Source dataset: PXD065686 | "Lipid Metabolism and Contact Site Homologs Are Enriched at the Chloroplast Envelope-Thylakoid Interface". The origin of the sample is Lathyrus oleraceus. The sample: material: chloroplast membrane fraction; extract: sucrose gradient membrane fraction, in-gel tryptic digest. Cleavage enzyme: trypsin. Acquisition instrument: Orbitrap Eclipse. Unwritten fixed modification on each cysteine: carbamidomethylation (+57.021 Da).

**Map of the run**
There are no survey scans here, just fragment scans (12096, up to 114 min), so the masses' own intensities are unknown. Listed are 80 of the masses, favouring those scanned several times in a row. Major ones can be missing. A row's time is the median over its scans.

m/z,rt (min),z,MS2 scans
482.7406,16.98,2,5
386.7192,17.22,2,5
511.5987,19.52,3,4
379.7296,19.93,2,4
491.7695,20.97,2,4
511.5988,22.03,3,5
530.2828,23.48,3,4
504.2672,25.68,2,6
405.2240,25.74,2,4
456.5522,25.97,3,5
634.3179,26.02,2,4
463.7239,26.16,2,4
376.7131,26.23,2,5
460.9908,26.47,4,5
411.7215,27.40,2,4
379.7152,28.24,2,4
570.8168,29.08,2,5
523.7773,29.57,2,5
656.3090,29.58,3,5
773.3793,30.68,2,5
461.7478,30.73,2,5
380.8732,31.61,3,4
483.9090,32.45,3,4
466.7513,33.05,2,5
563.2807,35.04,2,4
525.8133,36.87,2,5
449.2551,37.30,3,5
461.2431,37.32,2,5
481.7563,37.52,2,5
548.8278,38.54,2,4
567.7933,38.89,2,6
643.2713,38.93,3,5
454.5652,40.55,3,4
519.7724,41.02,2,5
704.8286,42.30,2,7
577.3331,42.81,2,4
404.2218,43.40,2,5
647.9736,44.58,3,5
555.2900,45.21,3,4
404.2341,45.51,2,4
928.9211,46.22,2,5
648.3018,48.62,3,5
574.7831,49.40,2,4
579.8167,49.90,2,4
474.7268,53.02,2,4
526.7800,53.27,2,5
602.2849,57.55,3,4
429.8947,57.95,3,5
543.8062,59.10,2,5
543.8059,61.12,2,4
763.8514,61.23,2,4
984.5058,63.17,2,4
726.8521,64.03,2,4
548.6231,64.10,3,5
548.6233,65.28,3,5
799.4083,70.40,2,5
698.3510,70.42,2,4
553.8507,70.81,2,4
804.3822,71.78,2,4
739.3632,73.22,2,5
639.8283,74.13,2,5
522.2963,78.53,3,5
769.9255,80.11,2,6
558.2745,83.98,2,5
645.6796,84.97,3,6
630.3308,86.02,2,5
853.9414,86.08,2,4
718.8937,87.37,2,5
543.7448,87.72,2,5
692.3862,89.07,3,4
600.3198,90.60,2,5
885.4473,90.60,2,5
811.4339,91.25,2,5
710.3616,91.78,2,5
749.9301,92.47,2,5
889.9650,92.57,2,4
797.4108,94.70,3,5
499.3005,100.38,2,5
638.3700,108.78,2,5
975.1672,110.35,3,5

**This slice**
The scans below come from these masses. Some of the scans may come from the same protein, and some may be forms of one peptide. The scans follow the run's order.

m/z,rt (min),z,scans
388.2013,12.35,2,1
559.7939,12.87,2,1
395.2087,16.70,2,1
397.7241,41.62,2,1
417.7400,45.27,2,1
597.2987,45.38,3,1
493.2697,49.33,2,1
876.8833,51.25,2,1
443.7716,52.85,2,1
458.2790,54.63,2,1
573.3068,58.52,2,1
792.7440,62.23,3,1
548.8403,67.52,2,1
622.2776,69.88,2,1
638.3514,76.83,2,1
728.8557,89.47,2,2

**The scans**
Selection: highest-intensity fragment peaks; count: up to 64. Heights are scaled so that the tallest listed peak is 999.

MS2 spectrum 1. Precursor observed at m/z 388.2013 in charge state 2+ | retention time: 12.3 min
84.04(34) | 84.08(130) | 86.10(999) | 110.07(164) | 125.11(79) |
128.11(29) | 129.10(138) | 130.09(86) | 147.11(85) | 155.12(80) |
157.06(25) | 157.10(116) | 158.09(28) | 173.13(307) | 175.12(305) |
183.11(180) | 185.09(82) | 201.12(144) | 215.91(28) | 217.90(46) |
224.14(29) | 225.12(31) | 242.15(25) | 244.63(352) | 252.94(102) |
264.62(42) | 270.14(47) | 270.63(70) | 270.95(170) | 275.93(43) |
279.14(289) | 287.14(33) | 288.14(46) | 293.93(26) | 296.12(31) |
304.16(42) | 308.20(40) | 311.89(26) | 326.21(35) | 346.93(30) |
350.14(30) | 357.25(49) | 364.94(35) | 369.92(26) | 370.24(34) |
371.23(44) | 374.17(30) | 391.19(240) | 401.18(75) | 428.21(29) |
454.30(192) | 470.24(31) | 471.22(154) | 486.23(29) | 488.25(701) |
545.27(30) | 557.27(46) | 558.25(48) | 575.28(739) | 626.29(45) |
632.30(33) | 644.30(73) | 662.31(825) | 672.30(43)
Annotation:
ion	m/z
y1	175.12
y2	304.16
y3	391.19
y4	488.25
y4^2	244.63
y5	575.28
y5^2	288.14
y6	662.31
b2	201.12
y1-NH3	158.09
y2-NH3	287.14
y3-NH3	374.17
y4-H2O	470.24
y4-NH3	471.22
y5-H2O	557.27
y5-NH3	558.25
y5-H2O^2	279.14
y6-H2O	644.30
b2-H2O	183.11
b3-H2O	270.14
a2	173.13
internal-SP-CO	157.10
internal-SP	185.09
Imm-E-H2O	84.04
Imm-L/I	86.10
Sequences that fit:
#1 LSSPSER, 99%
Source protein: HNH nuclease domain-containing protein (KIW84_041654, A0A9D5ALM9)

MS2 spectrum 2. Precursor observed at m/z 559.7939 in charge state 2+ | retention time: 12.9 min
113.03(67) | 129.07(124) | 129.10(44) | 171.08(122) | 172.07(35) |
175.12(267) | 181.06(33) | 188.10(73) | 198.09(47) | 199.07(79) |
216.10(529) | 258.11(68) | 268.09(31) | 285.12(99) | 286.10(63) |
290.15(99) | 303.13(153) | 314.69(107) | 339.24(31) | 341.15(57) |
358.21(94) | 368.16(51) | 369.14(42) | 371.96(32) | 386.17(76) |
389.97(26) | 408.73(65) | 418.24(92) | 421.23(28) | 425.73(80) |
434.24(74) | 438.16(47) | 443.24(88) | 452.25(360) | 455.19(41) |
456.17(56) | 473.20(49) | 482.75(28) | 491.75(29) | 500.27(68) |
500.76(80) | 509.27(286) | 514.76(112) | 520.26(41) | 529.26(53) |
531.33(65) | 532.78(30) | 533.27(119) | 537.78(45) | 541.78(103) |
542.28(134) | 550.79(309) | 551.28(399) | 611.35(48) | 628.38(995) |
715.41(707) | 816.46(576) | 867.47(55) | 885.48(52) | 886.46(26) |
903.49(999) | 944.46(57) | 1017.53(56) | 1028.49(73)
Annotation:
ion	m/z
y1	175.12
y2	290.15
y3	418.24
y4	531.33
y5	628.38
y5^2	314.69
y6	715.41
y6^2	358.21
y7	816.46
y7^2	408.73
y8	903.49
y8^2	452.25
y9	1017.53
y9^2	509.27
b2	216.10
b3	303.13
b9	944.46
y5-NH3	611.35
y8-H2O	885.48
y8-NH3	886.46
y8-H2O^2	443.24
y9-H2O^2	500.27
y9-NH3^2	500.76
b2-H2O	198.09
b2-NH3	199.07
b3-H2O	285.12
b3-NH3	286.10
b4-H2O	386.17
b5-H2O	473.20
a2	188.10
prec-H2O^2	550.79
prec-NH3^2	551.28
internal-PLK	339.24
Sequences that fit:
#1 TNSTSPLKDR, 99%
Source protein: HNH nuclease domain-containing protein (KIW84_041654, A0A9D5ALM9)

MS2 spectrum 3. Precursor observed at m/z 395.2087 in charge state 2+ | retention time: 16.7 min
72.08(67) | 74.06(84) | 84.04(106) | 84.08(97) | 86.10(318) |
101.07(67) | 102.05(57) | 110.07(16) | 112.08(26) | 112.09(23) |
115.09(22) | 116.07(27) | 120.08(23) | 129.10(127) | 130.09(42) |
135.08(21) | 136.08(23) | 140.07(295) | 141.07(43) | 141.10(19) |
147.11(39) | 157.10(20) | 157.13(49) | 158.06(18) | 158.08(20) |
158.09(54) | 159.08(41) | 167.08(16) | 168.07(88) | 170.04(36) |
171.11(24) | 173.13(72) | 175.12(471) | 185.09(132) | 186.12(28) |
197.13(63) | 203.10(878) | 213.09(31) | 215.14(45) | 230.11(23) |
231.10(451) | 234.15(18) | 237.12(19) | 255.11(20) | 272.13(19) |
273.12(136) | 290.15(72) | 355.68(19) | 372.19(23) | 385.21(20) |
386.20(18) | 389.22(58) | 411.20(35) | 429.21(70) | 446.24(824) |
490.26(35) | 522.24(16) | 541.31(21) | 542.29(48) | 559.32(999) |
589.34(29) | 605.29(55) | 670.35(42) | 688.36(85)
Annotation:
ion	m/z
y1	175.12
y2	290.15
y3	389.22
y4	446.24
y5	559.32
y6	688.36
b2	231.10
y1-NH3	158.09
y2-NH3	273.12
y3-NH3	372.19
y4-NH3	429.21
y5-H2O	541.31
y5-NH3	542.29
y6-H2O	670.35
b2-H2O	213.09
a1	74.06
a2	203.10
prec-H2O^2	386.20
internal-GV-CO	129.10
internal-GV	157.10
internal-IG	171.11
internal-GVD	272.13
internal-IGVD	385.21
Imm-V	72.08
Imm-E-H2O	84.04
Imm-L/I	86.10
Imm-E	102.05
Imm-R-NH3	112.09
Sequences that fit:
#1 TEIGVDR, 99%
Source protein: Tripeptidyl-peptidase 2 (KIW84_065364, A0A9D5A9N1)

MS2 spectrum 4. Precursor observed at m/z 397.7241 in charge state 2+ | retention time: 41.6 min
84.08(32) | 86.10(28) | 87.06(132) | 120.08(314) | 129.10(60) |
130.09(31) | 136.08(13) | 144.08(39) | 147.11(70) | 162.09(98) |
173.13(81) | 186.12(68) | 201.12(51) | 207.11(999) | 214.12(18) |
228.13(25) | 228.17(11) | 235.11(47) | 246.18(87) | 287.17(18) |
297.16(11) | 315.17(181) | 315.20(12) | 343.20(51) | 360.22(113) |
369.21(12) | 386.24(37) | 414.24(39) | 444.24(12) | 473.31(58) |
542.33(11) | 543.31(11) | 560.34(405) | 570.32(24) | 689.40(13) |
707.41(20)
Annotation:
ion	m/z
y1	147.11
y2	246.18
y3	360.22
y4	473.31
y5	560.34
y6	707.41
b2	235.11
y1-H2O	129.10
y1-NH3	130.09
y2-H2O	228.17
y3-NH3	343.20
y5-H2O	542.33
y5-NH3	543.31
y6-H2O	689.40
a2	207.11
internal-SL-CO	173.13
internal-NV-CO	186.12
internal-SL	201.12
internal-NV	214.12
internal-LN	228.13
internal-SLN-H2O	297.16
internal-SLN	315.17
internal-SLNV	414.24
Imm-K-NH3	84.08
Imm-L/I	86.10
Imm-N	87.06
Imm-F	120.08
Sequences that fit:
#1 SFSLNVK, 99%
Source protein: HNH nuclease domain-containing protein (KIW84_041654, A0A9D5ALM9)

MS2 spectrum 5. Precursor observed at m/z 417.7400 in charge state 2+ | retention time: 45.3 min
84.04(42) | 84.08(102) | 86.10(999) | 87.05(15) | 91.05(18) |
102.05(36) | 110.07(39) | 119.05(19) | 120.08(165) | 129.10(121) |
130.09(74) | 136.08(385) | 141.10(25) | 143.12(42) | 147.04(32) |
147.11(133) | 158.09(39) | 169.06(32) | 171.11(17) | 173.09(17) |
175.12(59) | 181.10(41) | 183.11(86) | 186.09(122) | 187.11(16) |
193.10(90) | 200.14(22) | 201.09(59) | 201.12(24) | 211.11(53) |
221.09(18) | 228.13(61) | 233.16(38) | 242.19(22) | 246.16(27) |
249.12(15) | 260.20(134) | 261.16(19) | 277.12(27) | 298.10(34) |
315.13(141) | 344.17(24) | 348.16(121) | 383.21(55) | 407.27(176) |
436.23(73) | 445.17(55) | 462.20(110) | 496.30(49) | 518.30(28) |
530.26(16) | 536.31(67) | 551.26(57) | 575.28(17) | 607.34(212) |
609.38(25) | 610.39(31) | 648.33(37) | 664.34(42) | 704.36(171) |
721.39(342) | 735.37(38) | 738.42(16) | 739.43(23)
Annotation:
ion	m/z
y1	147.11
y2	260.20
y3	407.27
y4	536.31
y5	607.34
y6	721.39
b2	228.13
b5	575.28
y1-H2O	129.10
y1-NH3	130.09
y2-H2O	242.19
y4-H2O	518.30
y6-NH3	704.36
b2-NH3	211.11
a2	200.14
internal-NA-CO	158.09
internal-AE-CO	173.09
internal-NA	186.09
internal-AE	201.09
internal-FL-CO	233.16
internal-EF-CO	249.12
internal-FL	261.16
internal-EF	277.12
internal-NAE	315.13
internal-AEF	348.16
internal-NAEF	462.20
Imm-E-H2O	84.04
Imm-K-NH3	84.08
Imm-L/I	86.10
Imm-N	87.05
Imm-E	102.05
Imm-F	120.08
Sequences that fit:
#1 INAEFLK, 99%
Source protein: SLH domain-containing protein (KIW84_022914, A0A9D4YFH8)

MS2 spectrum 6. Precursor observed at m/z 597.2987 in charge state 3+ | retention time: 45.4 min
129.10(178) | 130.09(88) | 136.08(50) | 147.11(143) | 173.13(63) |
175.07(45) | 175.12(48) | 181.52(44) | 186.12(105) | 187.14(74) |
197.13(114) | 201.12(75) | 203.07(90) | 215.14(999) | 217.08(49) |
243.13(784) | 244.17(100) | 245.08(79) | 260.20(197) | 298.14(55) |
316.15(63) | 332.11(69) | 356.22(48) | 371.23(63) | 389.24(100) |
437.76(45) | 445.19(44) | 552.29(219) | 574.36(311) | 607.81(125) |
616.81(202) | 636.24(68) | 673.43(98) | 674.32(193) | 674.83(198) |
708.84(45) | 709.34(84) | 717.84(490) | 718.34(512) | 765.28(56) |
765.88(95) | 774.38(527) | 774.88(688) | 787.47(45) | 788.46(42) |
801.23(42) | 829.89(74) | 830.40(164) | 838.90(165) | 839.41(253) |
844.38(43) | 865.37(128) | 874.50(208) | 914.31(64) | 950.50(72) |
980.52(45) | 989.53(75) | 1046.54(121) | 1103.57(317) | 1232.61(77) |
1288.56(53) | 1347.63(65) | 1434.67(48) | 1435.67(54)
Annotation:
ion	m/z
y1	147.11
y2	260.20
y3	389.24
y5	574.36
y6	673.43
y7	787.47
y8	874.50
y8^2	437.76
y9	989.53
y10	1046.54
y11	1103.57
y11^2	552.29
y12	1232.61
y12^2	616.81
y13	1347.63
y13^2	674.32
y14	1434.67
y14^2	717.84
y15^2	774.38
y16^2	838.90
b2	243.13
b3	356.22
y1-H2O	129.10
y1-NH3	130.09
y3-H2O	371.23
y12-H2O^2	607.81
y14-H2O^2	708.84
y16-H2O^2	829.89
a2	215.14
internal-LS-CO	173.13
internal-SD-CO	175.07
internal-GK	186.12
internal-LS	201.12
internal-SD	203.07
internal-DE-CO	217.08
internal-DE	245.08
internal-LSD-H2O	298.14
internal-LSD	316.15
internal-SDE	332.11
internal-ELSD	445.19
y13^2 isotope	674.83
y14^2 isotope	718.34
y15^2 isotope	774.88
y16^2 isotope	839.41
y14 isotope	1435.67
Sequences that fit:
#1 IELSDEGGDSNVGKELK, 99%
Source protein: Protein RETICULATA, chloroplastic (KIW84_034296, A0A9D4Y2F9)

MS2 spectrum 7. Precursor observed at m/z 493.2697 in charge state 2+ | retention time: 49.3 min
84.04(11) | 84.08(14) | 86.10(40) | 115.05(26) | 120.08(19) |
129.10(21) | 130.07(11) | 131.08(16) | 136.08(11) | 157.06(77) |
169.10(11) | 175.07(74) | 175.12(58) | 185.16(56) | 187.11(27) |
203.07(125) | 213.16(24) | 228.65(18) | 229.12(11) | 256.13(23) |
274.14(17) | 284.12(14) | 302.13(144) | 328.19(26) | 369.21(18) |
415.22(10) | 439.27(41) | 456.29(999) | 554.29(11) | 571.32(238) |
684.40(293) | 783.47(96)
Annotation:
ion	m/z
y1	175.12
y4	456.29
y4^2	228.65
y5	571.32
y6	684.40
y7	783.47
b2	203.07
b3	302.13
b4	415.22
y4-NH3	439.27
y5-NH3	554.29
b3-H2O	284.12
a2	175.07
a3	274.14
internal-PA	169.10
internal-VL-CO	185.16
internal-VL	213.16
internal-LD	229.12
internal-DVL	328.19
Imm-L/I	86.10
Sequences that fit:
#1 SDVLDPALR, 99%
Source protein: ATP-dependent zinc metalloprotease FTSH 9 (KIW84_054568, A0A9D4WTE8)

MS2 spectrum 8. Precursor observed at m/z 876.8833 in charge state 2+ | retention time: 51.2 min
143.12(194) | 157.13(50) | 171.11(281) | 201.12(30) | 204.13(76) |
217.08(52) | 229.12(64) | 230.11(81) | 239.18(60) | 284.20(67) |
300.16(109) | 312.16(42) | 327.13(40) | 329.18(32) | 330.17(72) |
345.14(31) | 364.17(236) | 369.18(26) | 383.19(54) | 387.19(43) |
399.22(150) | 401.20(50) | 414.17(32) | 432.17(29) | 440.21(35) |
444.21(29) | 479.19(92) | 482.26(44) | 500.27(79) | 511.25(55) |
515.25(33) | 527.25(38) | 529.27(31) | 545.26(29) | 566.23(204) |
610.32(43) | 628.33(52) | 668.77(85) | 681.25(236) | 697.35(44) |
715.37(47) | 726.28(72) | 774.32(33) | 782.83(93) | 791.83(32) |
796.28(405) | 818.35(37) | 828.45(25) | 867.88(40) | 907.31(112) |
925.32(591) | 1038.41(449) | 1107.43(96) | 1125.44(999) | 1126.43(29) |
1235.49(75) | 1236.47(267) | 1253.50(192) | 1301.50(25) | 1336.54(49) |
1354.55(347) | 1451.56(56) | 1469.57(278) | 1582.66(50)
Annotation:
ion	m/z
y2	204.13
y3	364.17
y4	479.19
y5	566.23
y6	681.25
y7	796.28
y8	925.32
y9	1038.41
y10	1125.44
y11	1253.50
y12	1354.55
y13	1469.57
y14	1582.66
y14^2	791.83
b2	171.11
b3	284.20
b4	399.22
b5	500.27
b6	628.33
b8	828.45
y8-H2O	907.31
y10-H2O	1107.43
y11-H2O	1235.49
y11-NH3	1236.47
y12-H2O	1336.54
y12-H2O^2	668.77
y13-H2O	1451.56
y13-H2O^2	726.28
y14-H2O^2	782.83
y15-H2O^2	818.35
b5-H2O	482.26
b6-H2O	610.32
b7-H2O	697.35
a2	143.12
prec-H2O^2	867.88
internal-SL	201.12
internal-DT	217.08
internal-LD	229.12
internal-TQ	230.11
internal-ALD	300.16
internal-LDT-H2O	312.16
internal-DTQ-H2O	327.13
internal-QSL	329.18
internal-LDT	330.17
internal-DTQ	345.14
internal-ALDT	401.20
internal-DTQS	432.17
Sequences that fit:
#1 VALDTQSLEDDSDCGK, 99%
Source protein: Tripeptidyl-peptidase 2 (KIW84_065364, A0A9D5A9N1)

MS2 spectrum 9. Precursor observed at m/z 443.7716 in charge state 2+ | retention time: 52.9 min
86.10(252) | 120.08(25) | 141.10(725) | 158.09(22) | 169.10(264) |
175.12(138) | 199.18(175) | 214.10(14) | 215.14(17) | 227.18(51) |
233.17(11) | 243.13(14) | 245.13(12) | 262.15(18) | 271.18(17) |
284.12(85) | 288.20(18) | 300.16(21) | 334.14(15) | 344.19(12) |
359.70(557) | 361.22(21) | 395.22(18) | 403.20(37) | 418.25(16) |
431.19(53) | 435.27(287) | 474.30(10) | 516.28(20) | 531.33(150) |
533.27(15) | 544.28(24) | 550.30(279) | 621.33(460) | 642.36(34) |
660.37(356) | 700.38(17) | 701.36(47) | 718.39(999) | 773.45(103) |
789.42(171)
Annotation:
ion	m/z
y1	175.12
y2	262.15
y3	361.22
y4	474.30
y5	531.33
y6	660.37
y7	773.45
b2	227.18
y1-NH3	158.09
y2-NH3	245.13
y3-NH3	344.19
y6-H2O	642.36
a2	199.18
internal-LEG	300.16
Imm-L/I	86.10
Sequences that fit:
#1 ILEGLVSR, 99%
Source protein: Tripeptidyl-peptidase 2 (KIW84_065364, A0A9D5A9N1)

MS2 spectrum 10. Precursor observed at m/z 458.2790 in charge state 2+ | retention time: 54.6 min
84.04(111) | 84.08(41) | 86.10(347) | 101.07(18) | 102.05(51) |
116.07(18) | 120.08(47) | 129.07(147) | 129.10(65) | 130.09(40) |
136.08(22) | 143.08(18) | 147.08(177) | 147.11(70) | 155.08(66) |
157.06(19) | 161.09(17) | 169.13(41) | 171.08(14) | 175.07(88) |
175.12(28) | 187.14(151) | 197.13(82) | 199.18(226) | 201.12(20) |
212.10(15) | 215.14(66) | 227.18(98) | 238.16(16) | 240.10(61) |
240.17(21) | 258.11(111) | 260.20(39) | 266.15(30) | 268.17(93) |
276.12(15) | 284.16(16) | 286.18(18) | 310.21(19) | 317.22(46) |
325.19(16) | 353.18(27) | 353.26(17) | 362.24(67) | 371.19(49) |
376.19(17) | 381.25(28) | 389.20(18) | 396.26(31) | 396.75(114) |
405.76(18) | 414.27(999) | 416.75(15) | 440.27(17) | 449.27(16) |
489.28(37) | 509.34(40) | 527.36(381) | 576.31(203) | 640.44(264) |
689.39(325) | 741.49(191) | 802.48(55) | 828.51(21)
Annotation:
ion	m/z
y1	147.11
y2	260.20
y3	317.22
y4	414.27
y5	527.36
y6	640.44
y7	741.49
y8	828.51
b2	175.07
b3	276.12
b4	389.20
y1-H2O	129.10
y1-NH3	130.09
y4-H2O	396.26
y7-H2O^2	362.24
y8-H2O^2	405.76
b2-H2O	157.06
b3-H2O	258.11
b4-H2O	371.19
a2	147.08
prec-H2O^2	449.27
internal-PG	155.08
internal-TL-CO	187.14
internal-TL-H2O	197.13
internal-TL	215.14
internal-IPG	268.17
internal-LIPG	381.25
Imm-K-NH3	84.08
Imm-L/I	86.10
Sequences that fit:
#1 SSTLIPGIK, 99%
Source protein: Tripeptidyl-peptidase 2 (KIW84_065364, A0A9D5A9N1)
Apparently also in the isolation window: ILISLNSR [z=2] - y1 175.12, b2 227.18, y3 376.19, y4 489.28, y5 576.31, y6 689.39, y7 802.48

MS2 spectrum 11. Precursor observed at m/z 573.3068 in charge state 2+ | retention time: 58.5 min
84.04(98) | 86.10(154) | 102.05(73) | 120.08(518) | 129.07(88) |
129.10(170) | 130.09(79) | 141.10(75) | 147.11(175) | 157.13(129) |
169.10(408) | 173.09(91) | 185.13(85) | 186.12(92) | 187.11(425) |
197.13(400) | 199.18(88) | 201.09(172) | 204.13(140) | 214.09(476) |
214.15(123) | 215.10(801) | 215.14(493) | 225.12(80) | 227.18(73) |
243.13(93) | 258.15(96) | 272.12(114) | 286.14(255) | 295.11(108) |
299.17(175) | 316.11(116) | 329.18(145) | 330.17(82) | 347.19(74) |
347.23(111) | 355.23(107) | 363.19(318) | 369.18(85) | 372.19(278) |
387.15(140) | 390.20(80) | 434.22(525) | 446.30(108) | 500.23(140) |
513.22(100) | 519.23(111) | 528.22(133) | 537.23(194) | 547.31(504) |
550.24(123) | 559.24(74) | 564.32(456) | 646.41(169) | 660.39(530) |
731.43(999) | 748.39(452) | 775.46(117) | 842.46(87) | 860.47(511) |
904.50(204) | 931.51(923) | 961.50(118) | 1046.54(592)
Annotation:
ion	m/z
y1	147.11
y3	363.19
y4	434.22
y5	547.31
y6	660.39
y7	731.43
y8	860.47
y9	931.51
y10	1046.54
b2	215.10
b3	286.14
y1-H2O	129.10
y1-NH3	130.09
y8-H2O	842.46
a2	187.11
a3	258.15
internal-AL-CO	157.13
internal-AE-CO	173.09
internal-AL	185.13
internal-LL-CO	199.18
internal-AE	201.09
internal-LL	227.18
internal-AEA	272.12
internal-DAE	316.11
internal-DAEA	387.15
Imm-E-H2O	84.04
Imm-L/I	86.10
Imm-E	102.05
Sequences that fit:
#1 VDAEALLASEK, 99%
Source protein: Tripeptidyl-peptidase 2 (KIW84_065364, A0A9D5A9N1)
Apparently also in the isolation window: QIEESIVSLK [z=2] - y3 347.23, y4 446.30, b4 500.23, y6 646.41, y7 775.46, y8 904.50

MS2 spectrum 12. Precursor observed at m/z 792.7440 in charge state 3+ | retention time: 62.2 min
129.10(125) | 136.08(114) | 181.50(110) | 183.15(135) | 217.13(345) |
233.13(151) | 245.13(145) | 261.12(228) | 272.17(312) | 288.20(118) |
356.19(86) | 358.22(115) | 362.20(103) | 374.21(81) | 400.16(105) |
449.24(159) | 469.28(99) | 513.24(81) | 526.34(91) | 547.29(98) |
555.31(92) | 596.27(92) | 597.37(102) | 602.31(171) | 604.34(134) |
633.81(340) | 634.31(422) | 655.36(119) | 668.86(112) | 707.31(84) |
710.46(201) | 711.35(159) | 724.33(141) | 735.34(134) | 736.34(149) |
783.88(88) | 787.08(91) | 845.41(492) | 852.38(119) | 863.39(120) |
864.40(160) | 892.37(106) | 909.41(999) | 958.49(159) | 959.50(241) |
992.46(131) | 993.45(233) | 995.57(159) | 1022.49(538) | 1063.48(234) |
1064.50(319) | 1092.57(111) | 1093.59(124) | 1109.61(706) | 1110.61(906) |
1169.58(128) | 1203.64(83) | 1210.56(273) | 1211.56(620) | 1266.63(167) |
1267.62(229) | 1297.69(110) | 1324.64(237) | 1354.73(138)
Annotation: -
Sequences that fit: none found
Part of the spectrum fits: KIGQVAIGGGGGNPFLGQQM(+15.99)SSQK [z=3] - y3 362.20, y4 449.24, b5 526.34, y5 596.27, b6 597.37, b7 710.46, y6 724.33, y7 852.38, y8 909.41, b12 995.57, y9 1022.49, b13 1109.61

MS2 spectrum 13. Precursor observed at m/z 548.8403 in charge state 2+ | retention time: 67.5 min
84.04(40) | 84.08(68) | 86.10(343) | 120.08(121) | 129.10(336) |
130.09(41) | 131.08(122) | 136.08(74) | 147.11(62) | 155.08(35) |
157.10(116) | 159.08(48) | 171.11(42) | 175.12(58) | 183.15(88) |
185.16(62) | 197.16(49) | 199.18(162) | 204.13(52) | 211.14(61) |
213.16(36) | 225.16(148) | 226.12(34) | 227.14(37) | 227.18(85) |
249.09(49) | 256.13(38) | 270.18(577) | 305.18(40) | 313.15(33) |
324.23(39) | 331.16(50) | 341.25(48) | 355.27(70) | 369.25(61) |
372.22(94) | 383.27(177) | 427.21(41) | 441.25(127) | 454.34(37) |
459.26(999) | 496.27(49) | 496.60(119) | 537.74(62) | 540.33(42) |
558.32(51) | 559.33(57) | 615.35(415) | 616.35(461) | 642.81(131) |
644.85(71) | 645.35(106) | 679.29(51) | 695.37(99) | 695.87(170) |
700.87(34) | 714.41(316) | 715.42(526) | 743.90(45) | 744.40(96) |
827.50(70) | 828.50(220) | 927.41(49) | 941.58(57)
Annotation:
ion	m/z
y1	147.11
y2	204.13
y3	305.18
y5	459.26
y6	558.32
y7	615.35
y8	714.41
y9	827.50
b2	157.10
b3	270.18
b4	383.27
y1-NH3	130.09
y5-H2O	441.25
a2	129.10
a4	355.27
internal-GT-CO	131.08
internal-PG	155.08
internal-GT	159.08
internal-VL-CO	185.16
internal-LL-CO	199.18
internal-VL	213.16
internal-LL	227.18
internal-PGT	256.13
internal-PGTG	313.15
internal-LVGV	369.25
Imm-K-NH3	84.08
Imm-L/I	86.10
Sequences that fit:
#1 GVLLVGVPGTGK, 99%
Source protein: ATP-dependent zinc metalloprotease FTSH 9 (KIW84_054568, A0A9D4WTE8)

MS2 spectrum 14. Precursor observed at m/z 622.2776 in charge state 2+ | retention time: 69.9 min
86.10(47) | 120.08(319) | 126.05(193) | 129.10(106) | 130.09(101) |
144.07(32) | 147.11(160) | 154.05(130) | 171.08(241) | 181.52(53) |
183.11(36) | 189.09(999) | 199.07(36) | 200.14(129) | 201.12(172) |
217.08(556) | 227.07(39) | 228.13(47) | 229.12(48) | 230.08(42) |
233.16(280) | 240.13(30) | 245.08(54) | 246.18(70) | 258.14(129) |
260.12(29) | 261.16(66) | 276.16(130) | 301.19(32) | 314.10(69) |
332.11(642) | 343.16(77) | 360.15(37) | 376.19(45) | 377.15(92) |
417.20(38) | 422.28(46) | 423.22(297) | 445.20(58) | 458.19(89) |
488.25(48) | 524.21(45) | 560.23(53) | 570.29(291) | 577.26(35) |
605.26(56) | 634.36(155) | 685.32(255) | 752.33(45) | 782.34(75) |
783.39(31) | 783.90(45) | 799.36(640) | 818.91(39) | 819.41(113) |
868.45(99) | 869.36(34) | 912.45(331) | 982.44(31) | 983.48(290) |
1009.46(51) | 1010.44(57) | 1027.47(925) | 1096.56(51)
Annotation:
ion	m/z
y1	147.11
y2	276.16
y3	423.22
y4	570.29
y5	685.32
y5^2	343.16
y6	799.36
y7	912.45
y8	1027.47
b2	217.08
b3	332.11
y1-H2O	129.10
y1-NH3	130.09
y2-H2O	258.14
y6-NH3	782.34
y8-H2O	1009.46
y8-NH3	1010.44
b2-H2O	199.07
b3-H2O	314.10
a2	189.09
internal-LN-CO	200.14
internal-DL-CO	201.12
internal-ED-H2O	227.07
internal-LN	228.13
internal-DL	229.12
internal-ND	230.08
internal-ED	245.08
internal-NDF	377.15
internal-DLND	458.19
internal-NDFF	524.21
Imm-L/I	86.10
Imm-F	120.08
Sequences that fit:
#1 SEDLNDFFEK, 99%
Source protein: CGL160/ATPI domain-containing protein (KIW84_074385, A0A9D4VS79)

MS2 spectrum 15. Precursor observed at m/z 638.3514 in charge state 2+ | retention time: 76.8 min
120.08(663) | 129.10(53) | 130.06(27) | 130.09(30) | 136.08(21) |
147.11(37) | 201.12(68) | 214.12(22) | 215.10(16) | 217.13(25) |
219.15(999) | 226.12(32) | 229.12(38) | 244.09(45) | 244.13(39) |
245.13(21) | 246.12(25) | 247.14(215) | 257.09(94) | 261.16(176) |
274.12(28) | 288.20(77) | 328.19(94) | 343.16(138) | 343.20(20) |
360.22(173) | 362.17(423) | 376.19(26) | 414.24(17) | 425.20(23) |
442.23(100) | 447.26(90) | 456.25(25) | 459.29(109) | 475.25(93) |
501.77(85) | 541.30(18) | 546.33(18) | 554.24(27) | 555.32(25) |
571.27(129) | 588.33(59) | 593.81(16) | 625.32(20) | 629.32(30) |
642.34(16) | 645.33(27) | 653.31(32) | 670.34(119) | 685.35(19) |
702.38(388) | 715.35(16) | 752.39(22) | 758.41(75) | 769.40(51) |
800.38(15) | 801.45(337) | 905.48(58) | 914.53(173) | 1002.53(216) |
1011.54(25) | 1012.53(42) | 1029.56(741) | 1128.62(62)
Annotation:
ion	m/z
y1	147.11
y2	261.16
y3	360.22
y4	459.29
y5	588.33
y6	702.38
y7	801.45
y8	914.53
y9	1029.56
y10	1128.62
b2	247.14
b3	362.17
b4	475.25
y1-H2O	129.10
y1-NH3	130.09
y2-NH3	244.13
y6-NH3	685.35
y9-H2O	1011.54
y9-NH3	1012.53
b7-NH3	800.38
a2	219.15
a4	447.26
internal-DL-CO	201.12
internal-VN	214.12
internal-VD	215.10
internal-DL	229.12
internal-NE	244.09
internal-VDL	328.19
internal-VNE	343.16
internal-DLVN	442.23
internal-LVNE	456.25
Imm-F	120.08
Sequences that fit:
#1 FVDLVNEVVNK, 99%
Source protein: Tripeptidyl-peptidase 2 (KIW84_065364, A0A9D5A9N1)

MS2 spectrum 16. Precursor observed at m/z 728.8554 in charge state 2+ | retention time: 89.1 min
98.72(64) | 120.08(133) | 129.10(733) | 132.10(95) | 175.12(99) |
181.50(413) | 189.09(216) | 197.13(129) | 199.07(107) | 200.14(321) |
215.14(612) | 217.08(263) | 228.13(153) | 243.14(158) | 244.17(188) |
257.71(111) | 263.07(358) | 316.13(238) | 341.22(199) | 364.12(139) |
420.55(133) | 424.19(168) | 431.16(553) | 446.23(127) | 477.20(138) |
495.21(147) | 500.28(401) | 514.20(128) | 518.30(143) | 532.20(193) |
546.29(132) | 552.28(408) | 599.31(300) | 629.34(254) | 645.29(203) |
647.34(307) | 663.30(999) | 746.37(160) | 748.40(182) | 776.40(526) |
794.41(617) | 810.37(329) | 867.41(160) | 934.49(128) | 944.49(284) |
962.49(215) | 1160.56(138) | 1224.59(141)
Annotation:
ion	m/z
y1	132.10
y4	495.21
y6	663.30
y7	810.37
b2	243.14
b4	518.30
b5	647.34
b6	794.41
b7^2	446.23
b8	962.49
y4-H2O	477.20
y6-CH4SO	599.31
y6-H2O	645.29
y7-CH4SO	746.37
b4-H2O	500.28
b5-H2O	629.34
b6-H2O	776.40
b8-H2O	944.49
b10-CH4SO	1160.56
a2	215.14
internal-DT-CO	189.09
internal-DT-H2O	199.07
internal-DT	217.08
internal-M(+15.99)D	263.07
internal-PAM(+15.99)	316.13
internal-M(+15.99)DT	364.12
internal-PAM(+15.99)D	431.16
internal-PAM(+15.99)DT	532.20
internal-KFEF	552.28
Imm-F	120.08
Sequences that fit:
#1 EIKFEFPAM(+15.99)DTL, 99%
Source protein: Ribulose bisphosphate carboxylase large chain (rbcL, P04717)

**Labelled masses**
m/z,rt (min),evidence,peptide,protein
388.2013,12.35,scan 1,LSSPSER,HNH nuclease domain-containing protein (A0A9D5ALM9)
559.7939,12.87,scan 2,TNSTSPLKDR,HNH nuclease domain-containing protein (A0A9D5ALM9)
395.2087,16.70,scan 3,TEIGVDR,Tripeptidyl-peptidase 2 (A0A9D5A9N1)
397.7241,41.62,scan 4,SFSLNVK,HNH nuclease domain-containing protein (A0A9D5ALM9)
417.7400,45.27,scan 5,INAEFLK,SLH domain-containing protein (A0A9D4YFH8)
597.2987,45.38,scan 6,IELSDEGGDSNVGKELK,"Protein RETICULATA, chloroplastic (A0A9D4Y2F9)"
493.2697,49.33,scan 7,SDVLDPALR,ATP-dependent zinc metalloprotease FTSH 9 (A0A9D4WTE8)
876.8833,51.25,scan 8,VALDTQSLEDDSDCGK,Tripeptidyl-peptidase 2 (A0A9D5A9N1)
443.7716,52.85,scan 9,ILEGLVSR,Tripeptidyl-peptidase 2 (A0A9D5A9N1)
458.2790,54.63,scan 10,SSTLIPGIK,Tripeptidyl-peptidase 2 (A0A9D5A9N1)
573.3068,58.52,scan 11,VDAEALLASEK,Tripeptidyl-peptidase 2 (A0A9D5A9N1)
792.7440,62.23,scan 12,not assigned,-
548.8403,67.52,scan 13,GVLLVGVPGTGK,ATP-dependent zinc metalloprotease FTSH 9 (A0A9D4WTE8)
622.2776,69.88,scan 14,SEDLNDFFEK,CGL160/ATPI domain-containing protein (A0A9D4VS79)
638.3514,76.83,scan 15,FVDLVNEVVNK,Tripeptidyl-peptidase 2 (A0A9D5A9N1)
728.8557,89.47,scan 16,EIKFEFPAM(+15.99)DTL,rbcL

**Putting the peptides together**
- Scans 1, 2 and 4: 3 peptides of HNH nuclease domain-containing protein (KIW84_041654, A0A9D5ALM9). These scans cover residues 22-31, 39-45 and 75-81 of its 199 residues.
- Scans 3, 8, 9, 10, 11 and 15: 6 peptides of Tripeptidyl-peptidase 2 (KIW84_065364, A0A9D5A9N1). These scans cover residues 121-127, 311-326, 450-460, 894-904, 1060-1068 and 1195-1202 of its 1397 residues.
- Scans 7 and 13: 2 peptides of ATP-dependent zinc metalloprotease FTSH 9 (KIW84_054568, A0A9D4WTE8). These scans cover residues 346-357 and 460-468 of its 802 residues.